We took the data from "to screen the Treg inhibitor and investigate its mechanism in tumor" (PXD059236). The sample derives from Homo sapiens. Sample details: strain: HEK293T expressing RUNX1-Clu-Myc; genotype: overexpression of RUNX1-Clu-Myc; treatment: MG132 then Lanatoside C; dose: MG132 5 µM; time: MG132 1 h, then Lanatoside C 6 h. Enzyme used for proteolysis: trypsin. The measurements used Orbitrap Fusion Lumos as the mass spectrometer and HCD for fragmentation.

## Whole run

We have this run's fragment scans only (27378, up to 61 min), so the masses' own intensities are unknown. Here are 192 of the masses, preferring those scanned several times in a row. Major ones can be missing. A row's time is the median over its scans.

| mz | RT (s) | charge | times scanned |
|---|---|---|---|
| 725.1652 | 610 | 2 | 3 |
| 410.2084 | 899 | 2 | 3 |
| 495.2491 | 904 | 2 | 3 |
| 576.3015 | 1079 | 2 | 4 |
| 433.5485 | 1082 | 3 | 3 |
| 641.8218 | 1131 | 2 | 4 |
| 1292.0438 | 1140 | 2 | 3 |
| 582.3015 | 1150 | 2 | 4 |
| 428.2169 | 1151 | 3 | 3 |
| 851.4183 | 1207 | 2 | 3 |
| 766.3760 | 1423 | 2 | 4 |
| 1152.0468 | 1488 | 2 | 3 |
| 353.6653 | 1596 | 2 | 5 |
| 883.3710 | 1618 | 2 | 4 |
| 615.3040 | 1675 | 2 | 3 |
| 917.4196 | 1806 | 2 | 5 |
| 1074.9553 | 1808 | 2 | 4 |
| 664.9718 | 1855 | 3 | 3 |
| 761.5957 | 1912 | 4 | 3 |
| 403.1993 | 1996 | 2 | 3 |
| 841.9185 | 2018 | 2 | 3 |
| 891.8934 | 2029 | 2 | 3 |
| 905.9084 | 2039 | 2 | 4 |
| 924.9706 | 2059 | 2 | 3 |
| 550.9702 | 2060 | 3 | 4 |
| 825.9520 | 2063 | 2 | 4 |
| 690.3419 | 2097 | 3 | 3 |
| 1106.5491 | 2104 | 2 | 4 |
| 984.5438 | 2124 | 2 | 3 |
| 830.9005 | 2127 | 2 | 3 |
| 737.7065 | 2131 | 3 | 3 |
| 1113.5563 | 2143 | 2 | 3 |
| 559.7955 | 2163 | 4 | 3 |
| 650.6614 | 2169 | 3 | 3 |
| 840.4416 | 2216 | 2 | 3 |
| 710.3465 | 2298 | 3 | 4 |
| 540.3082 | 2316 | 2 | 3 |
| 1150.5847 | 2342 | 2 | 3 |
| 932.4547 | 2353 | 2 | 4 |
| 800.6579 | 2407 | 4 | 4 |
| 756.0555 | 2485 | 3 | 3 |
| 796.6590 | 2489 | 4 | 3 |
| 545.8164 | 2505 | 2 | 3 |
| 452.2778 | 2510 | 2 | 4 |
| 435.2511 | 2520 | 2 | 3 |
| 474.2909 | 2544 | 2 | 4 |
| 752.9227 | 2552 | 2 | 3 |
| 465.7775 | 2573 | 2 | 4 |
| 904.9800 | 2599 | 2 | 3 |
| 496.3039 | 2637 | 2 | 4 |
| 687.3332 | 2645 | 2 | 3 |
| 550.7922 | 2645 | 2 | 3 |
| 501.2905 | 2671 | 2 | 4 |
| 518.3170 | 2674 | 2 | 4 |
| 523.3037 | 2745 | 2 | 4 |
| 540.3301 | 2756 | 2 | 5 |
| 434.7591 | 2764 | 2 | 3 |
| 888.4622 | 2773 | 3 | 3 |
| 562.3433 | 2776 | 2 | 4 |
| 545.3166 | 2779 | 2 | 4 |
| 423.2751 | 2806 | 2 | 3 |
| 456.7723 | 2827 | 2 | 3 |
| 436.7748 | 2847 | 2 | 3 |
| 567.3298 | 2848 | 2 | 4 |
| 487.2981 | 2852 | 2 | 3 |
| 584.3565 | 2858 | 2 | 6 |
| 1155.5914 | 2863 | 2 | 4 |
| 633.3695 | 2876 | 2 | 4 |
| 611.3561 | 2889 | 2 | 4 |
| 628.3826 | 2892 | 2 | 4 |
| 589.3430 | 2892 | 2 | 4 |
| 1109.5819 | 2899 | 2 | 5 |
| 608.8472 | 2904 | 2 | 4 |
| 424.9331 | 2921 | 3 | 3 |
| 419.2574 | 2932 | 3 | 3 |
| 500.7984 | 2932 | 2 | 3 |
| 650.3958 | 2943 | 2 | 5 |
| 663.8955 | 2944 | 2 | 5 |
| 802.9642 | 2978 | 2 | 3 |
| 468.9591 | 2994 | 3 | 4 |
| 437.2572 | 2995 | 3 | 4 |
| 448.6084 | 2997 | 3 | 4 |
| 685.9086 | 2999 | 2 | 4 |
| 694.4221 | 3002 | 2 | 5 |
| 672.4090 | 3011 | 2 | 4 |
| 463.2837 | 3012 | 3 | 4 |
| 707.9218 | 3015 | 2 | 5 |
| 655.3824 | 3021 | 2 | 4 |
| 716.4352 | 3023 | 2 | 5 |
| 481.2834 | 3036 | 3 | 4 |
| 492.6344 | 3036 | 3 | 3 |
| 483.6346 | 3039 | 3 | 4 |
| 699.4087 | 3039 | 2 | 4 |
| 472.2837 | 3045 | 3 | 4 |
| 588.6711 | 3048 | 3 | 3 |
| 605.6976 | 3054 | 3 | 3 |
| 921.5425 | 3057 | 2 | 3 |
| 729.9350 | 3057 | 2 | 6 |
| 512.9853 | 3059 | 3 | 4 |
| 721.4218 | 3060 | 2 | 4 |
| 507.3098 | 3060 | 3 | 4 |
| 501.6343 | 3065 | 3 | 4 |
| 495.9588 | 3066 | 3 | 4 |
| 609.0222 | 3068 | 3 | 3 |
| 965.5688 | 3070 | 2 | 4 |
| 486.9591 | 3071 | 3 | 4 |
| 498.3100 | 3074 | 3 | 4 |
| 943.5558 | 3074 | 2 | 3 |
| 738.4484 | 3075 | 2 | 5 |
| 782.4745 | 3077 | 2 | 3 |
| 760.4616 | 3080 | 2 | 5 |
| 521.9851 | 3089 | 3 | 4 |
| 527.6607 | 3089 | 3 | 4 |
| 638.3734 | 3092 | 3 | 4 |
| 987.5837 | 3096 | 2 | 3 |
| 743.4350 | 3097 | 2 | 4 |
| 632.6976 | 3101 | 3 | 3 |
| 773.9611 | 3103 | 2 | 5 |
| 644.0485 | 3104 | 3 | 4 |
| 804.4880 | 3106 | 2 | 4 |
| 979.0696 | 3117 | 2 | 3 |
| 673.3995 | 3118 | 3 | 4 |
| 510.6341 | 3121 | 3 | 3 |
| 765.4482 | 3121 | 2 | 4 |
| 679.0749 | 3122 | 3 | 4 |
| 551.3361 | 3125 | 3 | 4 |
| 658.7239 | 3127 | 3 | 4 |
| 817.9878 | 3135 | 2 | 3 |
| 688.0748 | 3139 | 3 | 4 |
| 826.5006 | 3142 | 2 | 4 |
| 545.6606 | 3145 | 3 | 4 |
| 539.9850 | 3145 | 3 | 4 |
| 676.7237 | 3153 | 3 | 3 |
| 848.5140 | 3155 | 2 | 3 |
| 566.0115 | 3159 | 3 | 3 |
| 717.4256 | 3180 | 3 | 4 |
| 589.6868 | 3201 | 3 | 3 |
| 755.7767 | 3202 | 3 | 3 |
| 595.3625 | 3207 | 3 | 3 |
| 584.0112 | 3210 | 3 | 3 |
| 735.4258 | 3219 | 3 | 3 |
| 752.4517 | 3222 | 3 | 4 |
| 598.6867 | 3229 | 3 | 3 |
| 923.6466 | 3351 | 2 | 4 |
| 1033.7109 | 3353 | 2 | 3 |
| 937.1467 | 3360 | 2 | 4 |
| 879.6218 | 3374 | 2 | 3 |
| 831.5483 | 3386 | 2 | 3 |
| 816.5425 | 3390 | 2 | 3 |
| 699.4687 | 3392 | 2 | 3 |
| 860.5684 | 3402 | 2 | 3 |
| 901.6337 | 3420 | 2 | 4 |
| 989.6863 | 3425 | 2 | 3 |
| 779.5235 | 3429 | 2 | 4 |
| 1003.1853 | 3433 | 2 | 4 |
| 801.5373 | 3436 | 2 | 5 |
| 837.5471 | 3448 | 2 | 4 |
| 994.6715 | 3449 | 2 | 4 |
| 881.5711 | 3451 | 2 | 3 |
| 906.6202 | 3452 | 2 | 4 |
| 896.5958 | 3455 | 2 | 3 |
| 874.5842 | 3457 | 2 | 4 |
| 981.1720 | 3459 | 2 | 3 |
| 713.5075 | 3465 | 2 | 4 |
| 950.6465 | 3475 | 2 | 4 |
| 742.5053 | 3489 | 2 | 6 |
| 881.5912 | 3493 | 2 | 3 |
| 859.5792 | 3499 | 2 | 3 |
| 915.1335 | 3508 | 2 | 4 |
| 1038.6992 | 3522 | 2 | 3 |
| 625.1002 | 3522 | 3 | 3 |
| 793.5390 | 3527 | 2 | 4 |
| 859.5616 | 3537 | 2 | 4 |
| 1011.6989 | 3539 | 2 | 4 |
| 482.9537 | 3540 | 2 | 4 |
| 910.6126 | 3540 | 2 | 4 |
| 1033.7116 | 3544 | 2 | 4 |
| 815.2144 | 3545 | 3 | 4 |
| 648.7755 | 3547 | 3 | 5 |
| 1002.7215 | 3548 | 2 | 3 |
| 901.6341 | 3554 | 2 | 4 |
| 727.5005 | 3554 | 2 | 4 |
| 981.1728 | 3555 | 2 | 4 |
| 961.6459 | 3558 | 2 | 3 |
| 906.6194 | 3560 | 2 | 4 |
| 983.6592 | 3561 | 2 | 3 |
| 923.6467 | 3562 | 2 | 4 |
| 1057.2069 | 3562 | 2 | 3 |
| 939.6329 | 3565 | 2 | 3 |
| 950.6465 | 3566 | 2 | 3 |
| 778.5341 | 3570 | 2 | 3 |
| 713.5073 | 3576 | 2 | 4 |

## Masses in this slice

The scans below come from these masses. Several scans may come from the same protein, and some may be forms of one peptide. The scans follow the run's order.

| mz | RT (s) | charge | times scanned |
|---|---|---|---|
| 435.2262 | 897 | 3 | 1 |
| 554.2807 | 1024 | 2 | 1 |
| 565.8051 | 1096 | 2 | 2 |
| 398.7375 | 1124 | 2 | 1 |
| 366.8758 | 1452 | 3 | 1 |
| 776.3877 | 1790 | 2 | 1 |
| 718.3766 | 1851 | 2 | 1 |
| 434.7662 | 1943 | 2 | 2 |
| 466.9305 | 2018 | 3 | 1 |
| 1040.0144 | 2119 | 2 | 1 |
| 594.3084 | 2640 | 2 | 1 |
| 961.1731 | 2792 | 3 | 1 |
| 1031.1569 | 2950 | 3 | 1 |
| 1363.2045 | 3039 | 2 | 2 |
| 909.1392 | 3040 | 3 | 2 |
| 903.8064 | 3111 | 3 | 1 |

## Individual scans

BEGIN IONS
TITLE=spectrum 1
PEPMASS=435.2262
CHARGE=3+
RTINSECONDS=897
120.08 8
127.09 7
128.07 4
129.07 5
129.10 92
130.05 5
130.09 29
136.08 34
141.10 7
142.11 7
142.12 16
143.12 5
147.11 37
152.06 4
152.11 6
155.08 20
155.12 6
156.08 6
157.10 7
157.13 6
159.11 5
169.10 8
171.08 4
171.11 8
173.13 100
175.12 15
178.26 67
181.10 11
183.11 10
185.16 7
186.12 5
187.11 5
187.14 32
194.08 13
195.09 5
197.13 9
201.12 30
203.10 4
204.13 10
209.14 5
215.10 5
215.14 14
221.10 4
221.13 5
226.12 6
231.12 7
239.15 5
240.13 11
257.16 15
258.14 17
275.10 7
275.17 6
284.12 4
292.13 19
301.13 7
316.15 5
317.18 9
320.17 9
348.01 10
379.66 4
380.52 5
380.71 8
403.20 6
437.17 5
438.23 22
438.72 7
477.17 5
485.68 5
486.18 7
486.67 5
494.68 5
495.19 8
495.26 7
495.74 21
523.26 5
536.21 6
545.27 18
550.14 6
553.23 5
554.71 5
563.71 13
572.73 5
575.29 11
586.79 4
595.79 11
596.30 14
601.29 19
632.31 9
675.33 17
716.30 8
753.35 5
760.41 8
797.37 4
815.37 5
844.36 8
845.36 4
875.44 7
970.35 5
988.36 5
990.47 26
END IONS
Matched peaks: y1 at 147.11 | y2 at 275.17 | y3 at 438.23 | y4 at 575.29 | y5 at 760.41 | y5^2 at 380.71 | y6 at 875.44 | y7 at 990.47 | y7^2 at 495.74 | y8^2 at 545.27 | y9^2 at 595.79 | b2 at 215.14 | y1-H2O at 129.10 | y1-NH3 at 130.09 | y2-H2O at 257.16 | y2-NH3 at 258.14 | y9-H2O^2 at 586.79 | b2-H2O at 197.13 | a2 at 187.14 | internal TVD at 316.15 | internal DDK[Carbamidomethyl]H at 553.23 | immonium Y at 136.08 | y9^2+i at 596.30
Leading candidate: ITVDDK[Carbamidomethyl]HYQK [toss-up, 50%]; ITVDDKH[Carbamidomethyl]YQK [long shot, 20%]; something else [long shot, 30%]
The fragments leave the site open.
From: Alpha-S2-casein (CSN1S2, P02663, Bos taurus), a common contaminant, if the peptide is right

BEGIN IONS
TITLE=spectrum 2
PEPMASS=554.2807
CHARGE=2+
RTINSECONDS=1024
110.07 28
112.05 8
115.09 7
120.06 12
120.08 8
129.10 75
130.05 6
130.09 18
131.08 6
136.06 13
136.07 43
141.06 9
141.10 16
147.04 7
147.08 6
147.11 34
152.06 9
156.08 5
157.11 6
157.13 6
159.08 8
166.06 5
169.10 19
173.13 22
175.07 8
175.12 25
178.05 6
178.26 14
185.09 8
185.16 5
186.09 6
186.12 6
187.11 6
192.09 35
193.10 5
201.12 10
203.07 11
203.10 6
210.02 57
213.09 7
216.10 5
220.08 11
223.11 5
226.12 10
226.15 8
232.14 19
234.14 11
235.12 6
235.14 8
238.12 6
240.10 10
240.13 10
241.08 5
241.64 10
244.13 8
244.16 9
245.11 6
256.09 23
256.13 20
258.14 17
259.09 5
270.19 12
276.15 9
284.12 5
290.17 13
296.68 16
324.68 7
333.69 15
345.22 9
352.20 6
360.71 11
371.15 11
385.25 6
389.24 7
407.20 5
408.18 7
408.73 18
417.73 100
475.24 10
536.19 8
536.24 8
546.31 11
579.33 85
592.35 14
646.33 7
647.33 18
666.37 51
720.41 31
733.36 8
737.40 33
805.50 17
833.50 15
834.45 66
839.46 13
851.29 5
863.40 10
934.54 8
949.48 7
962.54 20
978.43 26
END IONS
Matched peaks: y1 at 175.12 | y2 at 232.14 | y3 at 345.22 | y5 at 579.33 | y5^2 at 290.17 | y6 at 666.37 | y6^2 at 333.69 | y7 at 737.40 | y8 at 834.45 | y8^2 at 417.73 | y9 at 949.48 | y9^2 at 475.24 | b2 at 159.08 | b4 at 371.15 | y1-H2O at 157.11 | y6-H2O^2 at 324.68 | y8-H2O^2 at 408.73 | b2-H2O at 141.06 | b3-H2O at 256.09 | a2 at 131.08 | internal PAS-H2O at 238.12 | internal PAS at 256.13 | internal DPA at 284.12 | immonium H at 110.07
Leading candidate: ASDPASPHIGR [near certain, 99%]
From: Supervillin (SVIL, O95425)
Likely co-fragmented peptide: RLPPQQIEK (2+), giving y1 at 147.11 | b2 at 270.19 | y2 at 276.15 | y3 at 389.24 | b5 at 592.35 | b6 at 720.41 | b7 at 833.50 | y7 at 839.46 | b8 at 962.54

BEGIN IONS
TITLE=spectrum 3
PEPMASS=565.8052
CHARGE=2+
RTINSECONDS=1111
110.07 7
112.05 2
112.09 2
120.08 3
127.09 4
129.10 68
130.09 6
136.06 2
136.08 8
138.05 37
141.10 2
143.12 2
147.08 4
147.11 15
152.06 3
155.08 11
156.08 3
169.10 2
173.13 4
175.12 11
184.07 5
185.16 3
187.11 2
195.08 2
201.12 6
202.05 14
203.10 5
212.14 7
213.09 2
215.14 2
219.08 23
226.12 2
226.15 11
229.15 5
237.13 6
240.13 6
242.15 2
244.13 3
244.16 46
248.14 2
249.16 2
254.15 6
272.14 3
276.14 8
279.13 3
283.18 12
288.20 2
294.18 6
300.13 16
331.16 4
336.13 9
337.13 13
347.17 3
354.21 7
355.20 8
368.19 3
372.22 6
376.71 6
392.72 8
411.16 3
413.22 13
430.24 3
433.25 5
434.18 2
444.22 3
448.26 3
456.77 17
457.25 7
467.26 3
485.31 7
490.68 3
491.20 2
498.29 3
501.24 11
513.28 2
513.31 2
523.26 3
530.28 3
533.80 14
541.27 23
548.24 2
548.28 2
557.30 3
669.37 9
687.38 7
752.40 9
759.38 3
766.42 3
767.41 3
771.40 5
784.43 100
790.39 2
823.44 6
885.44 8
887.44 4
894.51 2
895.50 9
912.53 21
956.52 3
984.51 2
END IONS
Matched peaks: y1 at 147.11 | y2 at 244.16 | y3 at 372.22 | y4 at 485.31 | y5 at 687.38 | y6 at 784.43 | y6^2 at 392.72 | y7 at 912.53 | y7^2 at 456.77 | y8^2 at 530.28 | b2 at 219.08 | b3 at 347.17 | b4 at 444.22 | b6 at 759.38 | b7 at 887.44 | y1-H2O at 129.10 | y1-NH3 at 130.09 | y2-H2O at 226.15 | y3-H2O at 354.21 | y3-NH3 at 355.20 | y6-NH3 at 767.41 | y7-NH3 at 895.50 | y7-NH3^2 at 448.26 | y8-CH4SO^2 at 498.29 | b2-CH4SO at 155.08 | b3-CH4SO at 283.18 | b7-CH4SO at 823.44 | parent-CH4SO^2 at 533.80 | internal PW[Oxidation]I at 413.22 | internal PW[Oxidation]IQ at 541.27
Leading candidate: AM[Oxidation]KPW[Oxidation]IQPK [very likely, 90%]
From: Alpha-S2-casein (CSN1S2, P02663, Bos taurus), a common contaminant

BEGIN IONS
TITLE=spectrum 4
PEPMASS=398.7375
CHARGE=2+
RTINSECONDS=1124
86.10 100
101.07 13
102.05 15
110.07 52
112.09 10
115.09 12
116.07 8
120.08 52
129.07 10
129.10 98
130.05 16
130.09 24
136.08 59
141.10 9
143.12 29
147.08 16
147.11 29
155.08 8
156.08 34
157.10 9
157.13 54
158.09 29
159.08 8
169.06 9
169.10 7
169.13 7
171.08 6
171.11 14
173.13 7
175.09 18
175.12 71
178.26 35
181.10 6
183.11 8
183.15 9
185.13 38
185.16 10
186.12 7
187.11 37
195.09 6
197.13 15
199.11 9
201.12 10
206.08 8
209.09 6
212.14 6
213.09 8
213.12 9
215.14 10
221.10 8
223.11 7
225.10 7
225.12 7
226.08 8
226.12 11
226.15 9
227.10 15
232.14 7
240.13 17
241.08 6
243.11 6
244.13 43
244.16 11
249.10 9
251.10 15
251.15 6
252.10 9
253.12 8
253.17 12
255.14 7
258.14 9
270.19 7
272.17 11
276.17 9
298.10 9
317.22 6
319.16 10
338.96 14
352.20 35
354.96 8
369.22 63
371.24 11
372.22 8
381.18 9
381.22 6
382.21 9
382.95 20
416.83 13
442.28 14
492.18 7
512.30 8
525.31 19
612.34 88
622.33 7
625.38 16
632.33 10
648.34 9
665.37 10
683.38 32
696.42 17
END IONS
Matched peaks: y1 at 175.12 | y2 at 272.17 | y4 at 442.28 | b6 at 525.31 | y1-NH3 at 158.09 | y2-NH3 at 255.14 | a2 at 183.15 | immonium L/I at 86.10 | immonium R-NH3 at 112.09
Leading candidate: PLGSLGPR [long shot, 30%]; SPVALGPR [long shot, 15%]; something else [toss-up, 55%]
More than one peptide fits the precursor and some of the fragments.

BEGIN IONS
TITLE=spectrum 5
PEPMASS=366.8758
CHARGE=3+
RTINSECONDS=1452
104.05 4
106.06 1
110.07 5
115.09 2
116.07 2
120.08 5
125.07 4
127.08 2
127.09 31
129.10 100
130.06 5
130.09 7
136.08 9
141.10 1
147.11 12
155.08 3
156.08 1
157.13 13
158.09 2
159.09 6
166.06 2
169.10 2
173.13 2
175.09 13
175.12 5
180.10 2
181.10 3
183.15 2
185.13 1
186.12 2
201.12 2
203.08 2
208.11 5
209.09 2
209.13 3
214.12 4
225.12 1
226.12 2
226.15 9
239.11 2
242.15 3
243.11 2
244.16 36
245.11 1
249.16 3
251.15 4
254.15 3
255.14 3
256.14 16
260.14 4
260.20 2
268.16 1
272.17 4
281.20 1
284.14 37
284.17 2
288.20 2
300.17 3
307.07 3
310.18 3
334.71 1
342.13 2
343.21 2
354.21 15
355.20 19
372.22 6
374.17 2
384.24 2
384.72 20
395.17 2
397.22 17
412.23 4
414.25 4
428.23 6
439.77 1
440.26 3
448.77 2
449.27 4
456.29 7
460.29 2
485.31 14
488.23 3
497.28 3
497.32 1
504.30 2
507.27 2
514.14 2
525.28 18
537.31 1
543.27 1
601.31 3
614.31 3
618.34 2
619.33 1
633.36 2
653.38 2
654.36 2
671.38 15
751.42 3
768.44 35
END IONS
Relative to scan 3, this peptide measures about 31.99 Da lighter. Recurring here: that scan's y1, y2, y3 and y4.
Matched peaks: y1 at 147.11 | y2 at 244.16 | y3 at 372.22 | y4 at 485.31 | y5 at 671.38 | y6 at 768.44 | y6^2 at 384.72 | y7^2 at 448.77 | b2 at 203.08 | b4 at 428.23 | b5 at 614.31 | y1-H2O at 129.10 | y1-NH3 at 130.09 | y2-H2O at 226.15 | y3-H2O at 354.21 | y3-NH3 at 355.20 | y5-NH3 at 654.36 | y6-NH3 at 751.42 | y7-NH3^2 at 440.26 | a2 at 175.09 | internal PWI at 397.22 | internal KPW at 412.23 | internal PWIQ at 525.28 | internal MKPW at 543.27 | immonium M at 104.05 | immonium W at 159.09
Leading candidate: AMKPWIQPK [near certain, 99%]
From: Alpha-S2-casein (CSN1S2, P02663, Bos taurus), a common contaminant

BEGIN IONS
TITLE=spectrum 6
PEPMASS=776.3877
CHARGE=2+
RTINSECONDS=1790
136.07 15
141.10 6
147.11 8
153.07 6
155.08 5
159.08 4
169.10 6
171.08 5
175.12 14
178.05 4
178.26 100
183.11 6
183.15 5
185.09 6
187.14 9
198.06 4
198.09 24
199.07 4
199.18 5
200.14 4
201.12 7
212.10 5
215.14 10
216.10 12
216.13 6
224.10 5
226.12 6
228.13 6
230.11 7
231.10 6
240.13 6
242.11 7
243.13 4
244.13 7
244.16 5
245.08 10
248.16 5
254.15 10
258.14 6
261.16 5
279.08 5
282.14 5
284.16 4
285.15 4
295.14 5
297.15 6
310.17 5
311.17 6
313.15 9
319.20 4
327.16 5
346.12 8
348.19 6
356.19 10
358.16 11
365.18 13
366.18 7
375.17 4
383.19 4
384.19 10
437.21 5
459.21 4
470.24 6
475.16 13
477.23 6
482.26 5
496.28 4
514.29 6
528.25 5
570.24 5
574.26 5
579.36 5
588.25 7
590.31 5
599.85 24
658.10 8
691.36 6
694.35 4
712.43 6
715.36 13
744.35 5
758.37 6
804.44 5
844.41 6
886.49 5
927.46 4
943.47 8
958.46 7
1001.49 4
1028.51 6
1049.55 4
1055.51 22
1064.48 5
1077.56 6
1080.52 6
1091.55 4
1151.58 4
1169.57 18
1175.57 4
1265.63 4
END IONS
Matched peaks: y2 at 261.16 | y3 at 348.19 | y4 at 477.23 | y5 at 590.31 | y6 at 691.36 | y7 at 804.44 | y9 at 1077.56 | y11 at 1265.63 | b3 at 216.10 | y2-NH3 at 244.13 | y4-H2O at 459.21 | b3-H2O at 198.09
Leading candidate: GSAASTC[Carbamidomethyl]ILTIESKN [very likely, 90%]
From: Nexilin (NEXN, Q0ZGT2)

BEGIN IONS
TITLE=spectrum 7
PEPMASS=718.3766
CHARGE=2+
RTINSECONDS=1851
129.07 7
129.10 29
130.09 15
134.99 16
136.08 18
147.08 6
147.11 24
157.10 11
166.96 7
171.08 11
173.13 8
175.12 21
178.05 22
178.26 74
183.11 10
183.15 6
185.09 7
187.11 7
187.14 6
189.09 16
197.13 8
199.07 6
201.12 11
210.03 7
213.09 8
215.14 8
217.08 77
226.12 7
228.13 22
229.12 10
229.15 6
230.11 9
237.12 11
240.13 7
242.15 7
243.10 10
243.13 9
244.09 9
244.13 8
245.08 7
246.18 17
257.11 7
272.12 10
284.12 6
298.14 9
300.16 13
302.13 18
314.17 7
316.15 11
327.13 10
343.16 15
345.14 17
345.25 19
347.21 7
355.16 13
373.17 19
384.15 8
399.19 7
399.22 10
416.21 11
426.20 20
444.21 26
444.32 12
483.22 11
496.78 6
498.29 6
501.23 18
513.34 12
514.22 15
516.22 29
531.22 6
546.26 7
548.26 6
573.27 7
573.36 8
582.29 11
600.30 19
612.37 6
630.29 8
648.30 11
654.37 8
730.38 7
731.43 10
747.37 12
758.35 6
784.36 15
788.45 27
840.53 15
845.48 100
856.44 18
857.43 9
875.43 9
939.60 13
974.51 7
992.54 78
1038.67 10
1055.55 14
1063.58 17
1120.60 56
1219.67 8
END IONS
Matched peaks: y1 at 147.11 | y2 at 246.18 | y3 at 345.25 | y4 at 444.32 | y5 at 573.36 | y7 at 731.43 | y8 at 788.45 | y9 at 845.48 | y10 at 992.54 | y10^2 at 496.78 | y11 at 1063.58 | y12 at 1219.67 | b2 at 217.08 | b6 at 648.30 | b11^2 at 546.26 | y1-H2O at 129.10 | y1-NH3 at 130.09 | y2-NH3 at 229.15 | b2-H2O at 199.07 | b6-H2O at 630.29 | b8-NH3^2 at 373.17 | a2 at 189.09 | internal GGTE at 345.14
Leading candidate: DTRAFGGGTEVVVK [very likely, 90%]

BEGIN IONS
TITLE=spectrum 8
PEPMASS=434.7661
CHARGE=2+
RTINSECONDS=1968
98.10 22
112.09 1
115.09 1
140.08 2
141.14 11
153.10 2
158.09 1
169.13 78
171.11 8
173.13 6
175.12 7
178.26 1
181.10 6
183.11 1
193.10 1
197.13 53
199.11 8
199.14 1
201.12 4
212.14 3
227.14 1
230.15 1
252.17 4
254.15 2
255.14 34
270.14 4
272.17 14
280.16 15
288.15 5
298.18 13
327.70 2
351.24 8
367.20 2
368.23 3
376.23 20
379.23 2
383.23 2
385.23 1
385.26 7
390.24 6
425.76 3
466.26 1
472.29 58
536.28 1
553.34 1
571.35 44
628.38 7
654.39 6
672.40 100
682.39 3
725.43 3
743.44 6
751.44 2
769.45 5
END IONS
Matched peaks: -
Leading candidate: unidentified

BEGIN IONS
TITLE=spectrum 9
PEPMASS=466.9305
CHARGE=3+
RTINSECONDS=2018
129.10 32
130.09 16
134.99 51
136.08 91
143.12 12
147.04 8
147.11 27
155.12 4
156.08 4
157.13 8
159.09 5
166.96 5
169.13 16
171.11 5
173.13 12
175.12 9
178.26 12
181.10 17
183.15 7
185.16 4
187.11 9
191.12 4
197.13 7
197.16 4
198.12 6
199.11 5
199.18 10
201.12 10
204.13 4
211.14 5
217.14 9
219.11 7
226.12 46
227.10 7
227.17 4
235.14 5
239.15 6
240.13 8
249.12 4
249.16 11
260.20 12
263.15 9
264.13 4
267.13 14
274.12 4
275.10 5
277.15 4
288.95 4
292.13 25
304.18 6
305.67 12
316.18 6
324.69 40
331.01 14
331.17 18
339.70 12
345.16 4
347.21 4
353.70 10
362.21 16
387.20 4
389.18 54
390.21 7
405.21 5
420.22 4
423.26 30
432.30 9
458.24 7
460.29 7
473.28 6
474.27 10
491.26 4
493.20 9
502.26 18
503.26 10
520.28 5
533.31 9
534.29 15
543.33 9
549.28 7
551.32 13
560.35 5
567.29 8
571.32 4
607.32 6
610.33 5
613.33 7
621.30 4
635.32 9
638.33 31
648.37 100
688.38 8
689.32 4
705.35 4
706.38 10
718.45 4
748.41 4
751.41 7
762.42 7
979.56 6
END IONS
Matched peaks: y1 at 147.11 | y2 at 260.20 | y3 at 423.26 | y4 at 551.32 | y5 at 648.37 | y5^2 at 324.69 | y8 at 979.56 | b2 at 292.13 | b3 at 420.22 | b4 at 567.29 | b5 at 638.33 | b6 at 751.41 | y1-H2O at 129.10 | y1-NH3 at 130.09 | y4-H2O at 533.31 | y4-NH3 at 534.29 | y5-NH3^2 at 316.18 | b2-H2O at 274.12 | b2-NH3 at 275.10 | b4-H2O at 549.28 | b5-NH3 at 621.30 | a2 at 264.13 | a5 at 610.33 | internal KFA at 347.21 | internal PQY at 389.18 | internal QYL at 405.21 | internal KFAL at 460.29 | internal LPQY at 502.26 | immonium Y at 136.08
Leading candidate: YQKFALPQYLK [near certain, 99%]
From: Alpha-S2-casein (CSN1S2, P02663, Bos taurus), a common contaminant

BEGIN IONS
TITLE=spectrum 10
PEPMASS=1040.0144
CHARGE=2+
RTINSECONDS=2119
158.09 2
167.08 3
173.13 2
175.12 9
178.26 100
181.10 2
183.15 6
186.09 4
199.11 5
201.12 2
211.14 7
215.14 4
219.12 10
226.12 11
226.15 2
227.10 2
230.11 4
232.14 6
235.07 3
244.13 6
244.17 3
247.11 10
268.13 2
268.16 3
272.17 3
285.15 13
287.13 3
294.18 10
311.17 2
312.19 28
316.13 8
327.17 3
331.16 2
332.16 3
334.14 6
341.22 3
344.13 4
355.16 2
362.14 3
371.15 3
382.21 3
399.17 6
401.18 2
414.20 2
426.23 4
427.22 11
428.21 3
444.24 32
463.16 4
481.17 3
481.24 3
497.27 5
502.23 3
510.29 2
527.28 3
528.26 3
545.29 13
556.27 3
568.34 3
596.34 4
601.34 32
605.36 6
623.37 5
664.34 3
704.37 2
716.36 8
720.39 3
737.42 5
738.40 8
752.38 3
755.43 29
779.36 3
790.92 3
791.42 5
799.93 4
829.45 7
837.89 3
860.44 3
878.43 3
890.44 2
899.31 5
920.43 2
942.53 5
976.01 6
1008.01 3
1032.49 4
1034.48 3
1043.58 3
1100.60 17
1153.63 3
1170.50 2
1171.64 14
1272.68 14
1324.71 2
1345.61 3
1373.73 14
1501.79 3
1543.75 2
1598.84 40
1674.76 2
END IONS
Matched peaks: y1 at 175.12 | y2 at 232.14 | y6 at 601.34 | y7 at 716.36 | y8 at 829.45 | y9 at 942.53 | y10 at 1043.58 | y11 at 1100.60 | y12 at 1171.64 | y13 at 1272.68 | y14 at 1373.73 | y15 at 1501.79 | y16 at 1598.84 | y16^2 at 799.93 | b2 at 247.11 | b3 at 334.14 | b4 at 481.17 | y1-NH3 at 158.09 | y12-H2O at 1153.63 | y16-H2O^2 at 790.92 | y16-NH3^2 at 791.42 | b3-H2O at 316.13 | b4-H2O at 463.16 | a2 at 219.12 | parent-CH4SO^2 at 1008.01 | internal TAG at 230.11 | internal PQT at 327.17 | internal QTT at 331.16 | internal PQTT at 428.21 | internal PQTTAG at 556.27
Leading candidate: M[Oxidation]VSM[Oxidation]PQTTAGTILDGVNVGR [near certain, 99%]
From: Supervillin (SVIL, O95425)

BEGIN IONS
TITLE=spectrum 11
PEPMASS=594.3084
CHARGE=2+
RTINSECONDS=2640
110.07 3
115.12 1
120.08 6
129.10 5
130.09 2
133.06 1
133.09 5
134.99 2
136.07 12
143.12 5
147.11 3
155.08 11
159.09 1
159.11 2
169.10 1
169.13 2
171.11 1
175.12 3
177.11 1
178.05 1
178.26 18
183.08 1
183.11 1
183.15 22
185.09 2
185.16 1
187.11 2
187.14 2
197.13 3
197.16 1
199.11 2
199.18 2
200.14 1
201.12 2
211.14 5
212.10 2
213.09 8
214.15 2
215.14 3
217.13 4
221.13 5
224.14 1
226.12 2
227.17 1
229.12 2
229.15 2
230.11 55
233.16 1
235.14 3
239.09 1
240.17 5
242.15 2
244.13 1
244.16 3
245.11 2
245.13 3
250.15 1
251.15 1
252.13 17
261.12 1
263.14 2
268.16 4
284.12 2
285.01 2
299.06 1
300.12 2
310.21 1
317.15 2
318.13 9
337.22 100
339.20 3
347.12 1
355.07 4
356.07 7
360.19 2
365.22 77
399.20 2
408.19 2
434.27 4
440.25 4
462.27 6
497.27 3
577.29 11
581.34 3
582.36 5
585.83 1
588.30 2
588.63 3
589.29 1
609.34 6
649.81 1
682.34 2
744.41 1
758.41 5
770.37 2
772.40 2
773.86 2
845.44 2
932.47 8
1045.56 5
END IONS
Matched peaks: y1 at 147.11 | y3 at 365.22 | y4 at 462.27 | y5 at 609.34 | y6 at 772.40 | b2 at 242.15 | y1-H2O at 129.10 | y1-NH3 at 130.09 | b2-H2O at 224.14 | a2 at 214.15 | internal YFP at 408.19 | immonium F at 120.08 | immonium Y at 136.07
Leading candidate: LQSSYFPAFK [toss-up, 45%]; something else [toss-up, 55%]
From: Dynein axonemal heavy chain 9 (DNAH9, Q9NYC9), if the peptide is right

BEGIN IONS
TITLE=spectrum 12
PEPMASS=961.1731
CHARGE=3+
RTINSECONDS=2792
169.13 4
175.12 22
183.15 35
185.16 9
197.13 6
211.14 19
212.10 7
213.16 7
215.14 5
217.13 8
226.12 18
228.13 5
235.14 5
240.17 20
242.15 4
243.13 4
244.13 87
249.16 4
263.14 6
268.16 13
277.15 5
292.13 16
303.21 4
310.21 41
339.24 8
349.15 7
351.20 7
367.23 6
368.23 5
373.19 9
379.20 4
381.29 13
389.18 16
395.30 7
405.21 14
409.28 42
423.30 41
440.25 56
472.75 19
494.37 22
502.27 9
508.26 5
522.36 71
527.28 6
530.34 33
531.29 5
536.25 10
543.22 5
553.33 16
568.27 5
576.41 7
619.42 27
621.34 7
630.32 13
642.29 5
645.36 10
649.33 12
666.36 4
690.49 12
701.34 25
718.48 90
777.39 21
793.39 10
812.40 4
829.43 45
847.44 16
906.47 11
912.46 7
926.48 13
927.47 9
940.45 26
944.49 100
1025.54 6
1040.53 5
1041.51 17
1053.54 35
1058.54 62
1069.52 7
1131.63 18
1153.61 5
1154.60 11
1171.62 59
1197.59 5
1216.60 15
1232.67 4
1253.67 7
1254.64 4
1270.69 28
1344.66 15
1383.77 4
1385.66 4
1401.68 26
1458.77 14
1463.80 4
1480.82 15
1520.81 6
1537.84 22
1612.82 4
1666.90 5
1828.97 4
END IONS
Matched peaks: y1 at 175.12 | y2 at 303.21 | y4 at 530.34 | y5 at 645.36 | y6 at 847.44 | y7 at 944.49 | y7^2 at 472.75 | y8 at 1058.54 | y9 at 1171.62 | y10 at 1270.69 | y11 at 1383.77 | y12 at 1480.82 | y13 at 1537.84 | y15 at 1828.97 | b3 at 373.19 | b4 at 536.25 | b5 at 649.33 | b6 at 777.39 | b7 at 940.45 | b8 at 1053.54 | b9 at 1216.60 | b10 at 1344.66 | b11 at 1401.68 | y6-H2O at 829.43 | y7-H2O at 926.48 | y7-NH3 at 927.47 | y8-H2O at 1040.53 | y8-NH3 at 1041.51 | y9-H2O at 1153.61 | y9-NH3 at 1154.60 | y10-NH3 at 1253.67 | y12-NH3 at 1463.80 | y13-NH3 at 1520.81 | y15-NH3^2 at 906.47 | a2 at 217.13 | a4 at 508.26 | a5 at 621.34 | a7 at 912.46 | a8 at 1025.54 | internal PI-CO at 183.15 | internal IV-CO at 185.16 | internal PI at 211.14 | internal NP at 212.10 | internal IV at 213.16 | internal PQ at 226.12 | internal LN at 228.13 | internal LQ at 242.15 | internal YL-CO at 249.16 | internal GPI at 268.16 | internal YL at 277.15 | internal QY at 292.13 | internal PIV at 310.21 | internal YQG at 349.15 | internal GPIV at 367.23 | internal PQY at 389.18 | internal QYL at 405.21 | internal PIVL at 423.30 | internal PQYL at 502.27 | internal PW[Oxidation]DQ at 543.22 | internal YLQY at 568.27 | internal PQYLQ at 630.32 | internal PW[Oxidation]DQV at 642.29 | internal PQYLQY at 793.39
Leading candidate: FPQYLQYLYQGPIVLNPW[Oxidation]DQVKR [very likely, 90%]
From: Alpha-S2-casein (CSN1S2, P02663, Bos taurus), a common contaminant

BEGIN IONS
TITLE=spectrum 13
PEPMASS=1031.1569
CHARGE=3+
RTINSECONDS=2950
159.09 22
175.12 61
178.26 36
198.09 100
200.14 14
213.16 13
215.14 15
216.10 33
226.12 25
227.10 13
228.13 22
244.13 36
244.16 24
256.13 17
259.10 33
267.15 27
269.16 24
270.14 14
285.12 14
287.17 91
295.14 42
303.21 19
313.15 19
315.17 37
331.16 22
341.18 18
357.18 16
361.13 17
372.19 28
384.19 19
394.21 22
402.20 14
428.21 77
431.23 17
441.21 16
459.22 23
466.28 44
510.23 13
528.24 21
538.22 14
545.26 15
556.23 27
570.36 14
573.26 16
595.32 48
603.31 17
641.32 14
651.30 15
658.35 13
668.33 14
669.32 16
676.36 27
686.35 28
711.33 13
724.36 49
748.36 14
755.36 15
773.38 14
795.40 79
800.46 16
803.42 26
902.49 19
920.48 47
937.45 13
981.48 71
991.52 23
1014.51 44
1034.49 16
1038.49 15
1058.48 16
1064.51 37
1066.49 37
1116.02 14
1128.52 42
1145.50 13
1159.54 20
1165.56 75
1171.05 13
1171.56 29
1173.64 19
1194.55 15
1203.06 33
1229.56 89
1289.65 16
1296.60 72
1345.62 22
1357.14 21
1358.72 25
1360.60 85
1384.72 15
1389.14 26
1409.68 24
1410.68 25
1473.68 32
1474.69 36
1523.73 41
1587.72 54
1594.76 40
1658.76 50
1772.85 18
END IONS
Matched peaks: y1 at 175.12 | b3 at 244.13 | b10 at 1058.48 | b11 at 1145.50 | b11^2 at 573.26 | b13 at 1345.62 | b15^2 at 773.38 | y3-NH3^2 at 200.14 | b3-H2O at 226.12
Leading candidate: VSGLMM[Oxidation]ANHTSISSLFESSC[Carbamidomethyl]QQFDKLR selected as M+2 [long shot, 30%]; VSGLM[Oxidation]MANHTSISSLFESSC[Carbamidomethyl]QQFDKLR selected as M+2 [long shot, 15%]; something else [toss-up, 55%]
The fragments leave the site open.
From: Tubulin gamma-2 chain (TUBG2, Q9NRH3), if the peptide is right

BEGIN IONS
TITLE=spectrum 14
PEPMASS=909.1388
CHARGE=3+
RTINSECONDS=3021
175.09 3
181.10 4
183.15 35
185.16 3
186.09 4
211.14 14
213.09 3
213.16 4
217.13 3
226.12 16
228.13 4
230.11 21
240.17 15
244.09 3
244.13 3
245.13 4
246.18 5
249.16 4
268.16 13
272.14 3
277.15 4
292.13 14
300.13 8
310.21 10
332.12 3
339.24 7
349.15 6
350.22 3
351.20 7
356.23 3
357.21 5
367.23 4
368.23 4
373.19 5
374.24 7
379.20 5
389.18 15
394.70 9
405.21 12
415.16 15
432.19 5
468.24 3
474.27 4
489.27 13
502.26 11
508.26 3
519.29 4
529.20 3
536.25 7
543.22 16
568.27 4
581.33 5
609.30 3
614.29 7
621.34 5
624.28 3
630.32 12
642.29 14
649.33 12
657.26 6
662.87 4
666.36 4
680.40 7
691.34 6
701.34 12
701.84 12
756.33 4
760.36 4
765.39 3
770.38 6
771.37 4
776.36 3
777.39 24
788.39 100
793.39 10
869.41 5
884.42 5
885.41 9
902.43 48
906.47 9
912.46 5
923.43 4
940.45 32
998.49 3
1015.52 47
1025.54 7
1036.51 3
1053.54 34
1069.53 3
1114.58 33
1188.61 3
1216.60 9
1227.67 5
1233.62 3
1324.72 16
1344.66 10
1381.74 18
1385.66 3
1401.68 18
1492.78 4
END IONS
Compared with scan 12, this peptide measures about 156.10 Da lighter. The peaks in common include that scan's b4, b5, b6, b7, b8, b9, b10 and b11. Shifted by that mass, divided by the ion's charge: scan 12's y4 to 374.24 (y3 here), y5 to 489.27 (y4 here), y6 to 691.34 (y5 here), y7 to 788.39 (y6 here), y7^2 to 394.70 (y6^2 here).
Matched peaks: y2 at 246.18 | y3 at 374.24 | y4 at 489.27 | y5 at 691.34 | y6 at 788.39 | y6^2 at 394.70 | y7 at 902.43 | y8 at 1015.52 | y9 at 1114.58 | y10 at 1227.67 | y11 at 1324.72 | y11^2 at 662.87 | y12 at 1381.74 | b2 at 245.13 | b3 at 373.19 | b4 at 536.25 | b5 at 649.33 | b6 at 777.39 | b7 at 940.45 | b8 at 1053.54 | b9 at 1216.60 | b10 at 1344.66 | b11 at 1401.68 | y3-H2O at 356.23 | y3-NH3 at 357.21 | y6-H2O at 770.38 | y6-NH3 at 771.37 | y7-H2O at 884.42 | y7-NH3 at 885.41 | y8-NH3 at 998.49 | y13-NH3 at 1492.78 | b6-NH3 at 760.36 | b7-NH3 at 923.43 | b8-NH3 at 1036.51 | a2 at 217.13 | a4 at 508.26 | a5 at 621.34 | a7 at 912.46 | a8 at 1025.54 | a9 at 1188.61 | internal PI-CO at 183.15 | internal IV-CO at 185.16 | internal QG at 186.09 | internal PI at 211.14 | internal IV at 213.16 | internal PQ at 226.12 | internal LN at 228.13 | internal DQ at 244.09 | internal YL-CO at 249.16 | internal GPI at 268.16 | internal PW[Oxidation]-CO at 272.14 | internal YL at 277.15 | internal QY at 292.13 | internal PW[Oxidation] at 300.13 | internal PIV at 310.21 | internal YQG at 349.15 | internal GPIV at 367.23 | internal PQY at 389.18 | internal QYL at 405.21 | internal PW[Oxidation]D at 415.16 | internal PQYL at 502.26 | internal NPW[Oxidation]D at 529.20 | internal PW[Oxidation]DQ at 543.22 | internal YLQY at 568.27 | internal PQYLQ at 630.32 | internal PW[Oxidation]DQV at 642.29 | internal PQYLQY at 793.39
Leading candidate: FPQYLQYLYQGPIVLNPW[Oxidation]DQVK [very likely, 90%]
From: Alpha-S2-casein (CSN1S2, P02663, Bos taurus), a common contaminant

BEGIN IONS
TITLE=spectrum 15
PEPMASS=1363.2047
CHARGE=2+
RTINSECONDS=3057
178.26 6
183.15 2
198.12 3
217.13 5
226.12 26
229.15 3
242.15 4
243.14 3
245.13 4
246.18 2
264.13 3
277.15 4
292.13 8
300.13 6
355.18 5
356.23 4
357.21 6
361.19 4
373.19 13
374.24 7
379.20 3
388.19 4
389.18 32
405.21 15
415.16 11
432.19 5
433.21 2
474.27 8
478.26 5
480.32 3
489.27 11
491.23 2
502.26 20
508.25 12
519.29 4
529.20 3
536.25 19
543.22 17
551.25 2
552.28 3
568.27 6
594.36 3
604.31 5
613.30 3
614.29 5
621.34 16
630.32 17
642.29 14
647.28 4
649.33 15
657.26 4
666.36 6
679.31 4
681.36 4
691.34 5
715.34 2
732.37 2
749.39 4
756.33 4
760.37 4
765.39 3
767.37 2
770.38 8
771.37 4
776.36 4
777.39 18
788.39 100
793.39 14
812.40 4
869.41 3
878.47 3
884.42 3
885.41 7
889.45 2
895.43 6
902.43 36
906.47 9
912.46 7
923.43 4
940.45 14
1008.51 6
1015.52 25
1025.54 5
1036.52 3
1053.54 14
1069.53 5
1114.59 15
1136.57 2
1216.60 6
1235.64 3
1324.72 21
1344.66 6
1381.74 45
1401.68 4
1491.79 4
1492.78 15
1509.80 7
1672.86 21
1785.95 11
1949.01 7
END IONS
The same neutral mass as scan 14, in a different charge state. The peaks in common include that scan's y4, y5, y6, y7, y8, y9, y11 and y12.
Matched peaks: y2 at 246.18 | y3 at 374.24 | y4 at 489.27 | y5 at 691.34 | y6 at 788.39 | y7 at 902.43 | y8 at 1015.52 | y9 at 1114.59 | y11 at 1324.72 | y12 at 1381.74 | y13 at 1509.80 | y14 at 1672.86 | y15 at 1785.95 | y16 at 1949.01 | b2 at 245.13 | b3 at 373.19 | b4 at 536.25 | b5 at 649.33 | b6 at 777.39 | b7 at 940.45 | b8 at 1053.54 | b9 at 1216.60 | b10 at 1344.66 | b11 at 1401.68 | y2-NH3 at 229.15 | y3-H2O at 356.23 | y3-NH3 at 357.21 | y6-H2O at 770.38 | y6-NH3 at 771.37 | y7-H2O at 884.42 | y7-NH3 at 885.41 | y13-H2O at 1491.79 | y13-NH3 at 1492.78 | b3-H2O at 355.18 | b6-NH3 at 760.37 | b7-NH3 at 923.43 | b8-NH3 at 1036.52 | a2 at 217.13 | a4 at 508.25 | a5 at 621.34 | a6 at 749.39 | a7 at 912.46 | a8 at 1025.54 | internal PQ-CO at 198.12 | internal PQ at 226.12 | internal LQ at 242.15 | internal QY-CO at 264.13 | internal YL at 277.15 | internal QY at 292.13 | internal PW[Oxidation] at 300.13 | internal PQY at 389.18 | internal QYL at 405.21 | internal PW[Oxidation]D at 415.16 | internal PQYL at 502.26 | internal NPW[Oxidation]D at 529.20 | internal PW[Oxidation]DQ at 543.22 | internal YLQY at 568.27 | internal PQYLQ at 630.32 | internal PW[Oxidation]DQV at 642.29 | internal PQYLQY at 793.39
Leading candidate: FPQYLQYLYQGPIVLNPW[Oxidation]DQVK [very likely, 90%]
From: Alpha-S2-casein (CSN1S2, P02663, Bos taurus), a common contaminant

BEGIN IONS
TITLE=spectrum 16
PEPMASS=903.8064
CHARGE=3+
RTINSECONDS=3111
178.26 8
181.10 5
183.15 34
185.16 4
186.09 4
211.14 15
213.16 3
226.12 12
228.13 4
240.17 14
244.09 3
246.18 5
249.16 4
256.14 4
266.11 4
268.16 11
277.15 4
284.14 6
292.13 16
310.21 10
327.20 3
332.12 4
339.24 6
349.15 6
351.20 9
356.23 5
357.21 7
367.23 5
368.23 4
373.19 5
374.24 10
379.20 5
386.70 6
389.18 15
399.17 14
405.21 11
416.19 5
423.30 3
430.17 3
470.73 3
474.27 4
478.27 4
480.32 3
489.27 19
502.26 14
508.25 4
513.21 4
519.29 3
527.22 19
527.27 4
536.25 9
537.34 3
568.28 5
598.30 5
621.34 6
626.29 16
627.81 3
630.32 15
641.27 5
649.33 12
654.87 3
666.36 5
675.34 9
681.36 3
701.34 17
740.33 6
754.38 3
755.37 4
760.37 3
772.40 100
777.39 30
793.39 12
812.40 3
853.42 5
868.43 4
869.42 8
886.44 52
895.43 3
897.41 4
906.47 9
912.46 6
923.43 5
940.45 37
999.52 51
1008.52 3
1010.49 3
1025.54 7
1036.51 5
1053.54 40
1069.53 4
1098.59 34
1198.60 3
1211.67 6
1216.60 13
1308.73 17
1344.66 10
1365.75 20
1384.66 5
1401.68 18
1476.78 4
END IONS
Compared with scan 14, this peptide measures about 16.00 Da lighter. The peaks in common include scan 14's b7, b8, b9, b10, b11, y2, y3 and y4. Moved by the same mass, divided by the ion's charge: that scan's y5 to 675.34, y6 to 772.40, y6^2 to 386.70, y7 to 886.44, y8 to 999.52.
Matched peaks: y2 at 246.18 | y3 at 374.24 | y4 at 489.27 | y5 at 675.34 | y6 at 772.40 | y6^2 at 386.70 | y7 at 886.44 | y8 at 999.52 | y9 at 1098.59 | y10 at 1211.67 | y11 at 1308.73 | y11^2 at 654.87 | y12 at 1365.75 | b3 at 373.19 | b4 at 536.25 | b5 at 649.33 | b6 at 777.39 | b7 at 940.45 | b8 at 1053.54 | b9 at 1216.60 | b10 at 1344.66 | b11 at 1401.68 | y3-H2O at 356.23 | y3-NH3 at 357.21 | y6-H2O at 754.38 | y6-NH3 at 755.37 | y7-H2O at 868.43 | y7-NH3 at 869.42 | y13-NH3 at 1476.78 | b6-NH3 at 760.37 | b7-NH3 at 923.43 | b8-NH3 at 1036.51 | b9-H2O at 1198.60 | b11-NH3 at 1384.66 | a4 at 508.25 | a5 at 621.34 | a7 at 912.46 | a8 at 1025.54 | internal PI-CO at 183.15 | internal IV-CO at 185.16 | internal QG at 186.09 | internal PI at 211.14 | internal IV at 213.16 | internal PQ at 226.12 | internal LN at 228.13 | internal DQ at 244.09 | internal YL-CO at 249.16 | internal PW-CO at 256.14 | internal GPI at 268.16 | internal YL at 277.15 | internal PW at 284.14 | internal QY at 292.13 | internal PIV at 310.21 | internal VLN at 327.20 | internal YQG at 349.15 | internal GPIV at 367.23 | internal PQY at 389.18 | internal PWD at 399.17 | internal QYL at 405.21 | internal PIVL at 423.30 | internal WDQ at 430.17 | internal PQYL at 502.26 | internal NPWD at 513.21 | internal PWDQ at 527.22 | internal PIVLN at 537.34 | internal YLQY at 568.28 | internal PWDQV at 626.29 | internal PQYLQ at 630.32 | internal PQYLQY at 793.39
Leading candidate: FPQYLQYLYQGPIVLNPWDQVK [near certain, 98%]
From: Alpha-S2-casein (CSN1S2, P02663, Bos taurus), a common contaminant

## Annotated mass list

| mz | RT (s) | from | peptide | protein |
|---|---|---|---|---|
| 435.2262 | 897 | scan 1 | ITVDDK[Carbamidomethyl]HYQK (uncertain) | CSN1S2 of Bos taurus, a contaminant, if the peptide is right |
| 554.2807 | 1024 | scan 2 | ASDPASPHIGR | SVIL |
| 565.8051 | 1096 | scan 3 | AM[Oxidation]KPW[Oxidation]IQPK | CSN1S2 of Bos taurus, a contaminant |
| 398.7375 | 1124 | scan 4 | PLGSLGPR (only a guess) | - |
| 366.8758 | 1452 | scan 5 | AMKPWIQPK | CSN1S2 of Bos taurus, a contaminant |
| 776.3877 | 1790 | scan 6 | GSAASTC[Carbamidomethyl]ILTIESKN | NEXN |
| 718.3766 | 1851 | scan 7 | DTRAFGGGTEVVVK | - |
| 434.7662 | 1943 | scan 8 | unknown | - |
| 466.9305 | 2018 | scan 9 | YQKFALPQYLK | CSN1S2 of Bos taurus, a contaminant |
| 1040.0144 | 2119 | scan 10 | M[Oxidation]VSM[Oxidation]PQTTAGTILDGVNVGR | SVIL |
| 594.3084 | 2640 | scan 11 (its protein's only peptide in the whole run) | LQSSYFPAFK (only a guess) | DNAH9, if the peptide is right (rests on one peptide) |
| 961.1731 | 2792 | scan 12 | FPQYLQYLYQGPIVLNPW[Oxidation]DQVKR | CSN1S2 of Bos taurus, a contaminant |
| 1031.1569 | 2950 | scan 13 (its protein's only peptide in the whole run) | VSGLMM[Oxidation]ANHTSISSLFESSC[Carbamidomethyl]QQFDKLR selected as M+2 (only a guess) | TUBG2, if the peptide is right (rests on one peptide) |
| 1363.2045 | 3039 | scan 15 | FPQYLQYLYQGPIVLNPW[Oxidation]DQVK | CSN1S2 of Bos taurus, a contaminant |
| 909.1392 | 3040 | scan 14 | FPQYLQYLYQGPIVLNPW[Oxidation]DQVK | CSN1S2 of Bos taurus, a contaminant |
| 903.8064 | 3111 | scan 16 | FPQYLQYLYQGPIVLNPWDQVK | CSN1S2 of Bos taurus, a contaminant |

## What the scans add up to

- Scans 2 and 10: 2 peptides of Supervillin (SVIL, O95425). These scans cover residues 45-55 and 1715-1734 of its 2214 residues.
- Scans 3, 5, 9, 12, 14, 15 and 16: 4 peptides of Alpha-S2-casein (CSN1S2, P02663, Bos taurus), a common contaminant. These scans cover residues 107-129, 186-196 and 204-212 of its 222 residues. Scan 1 may belong here too.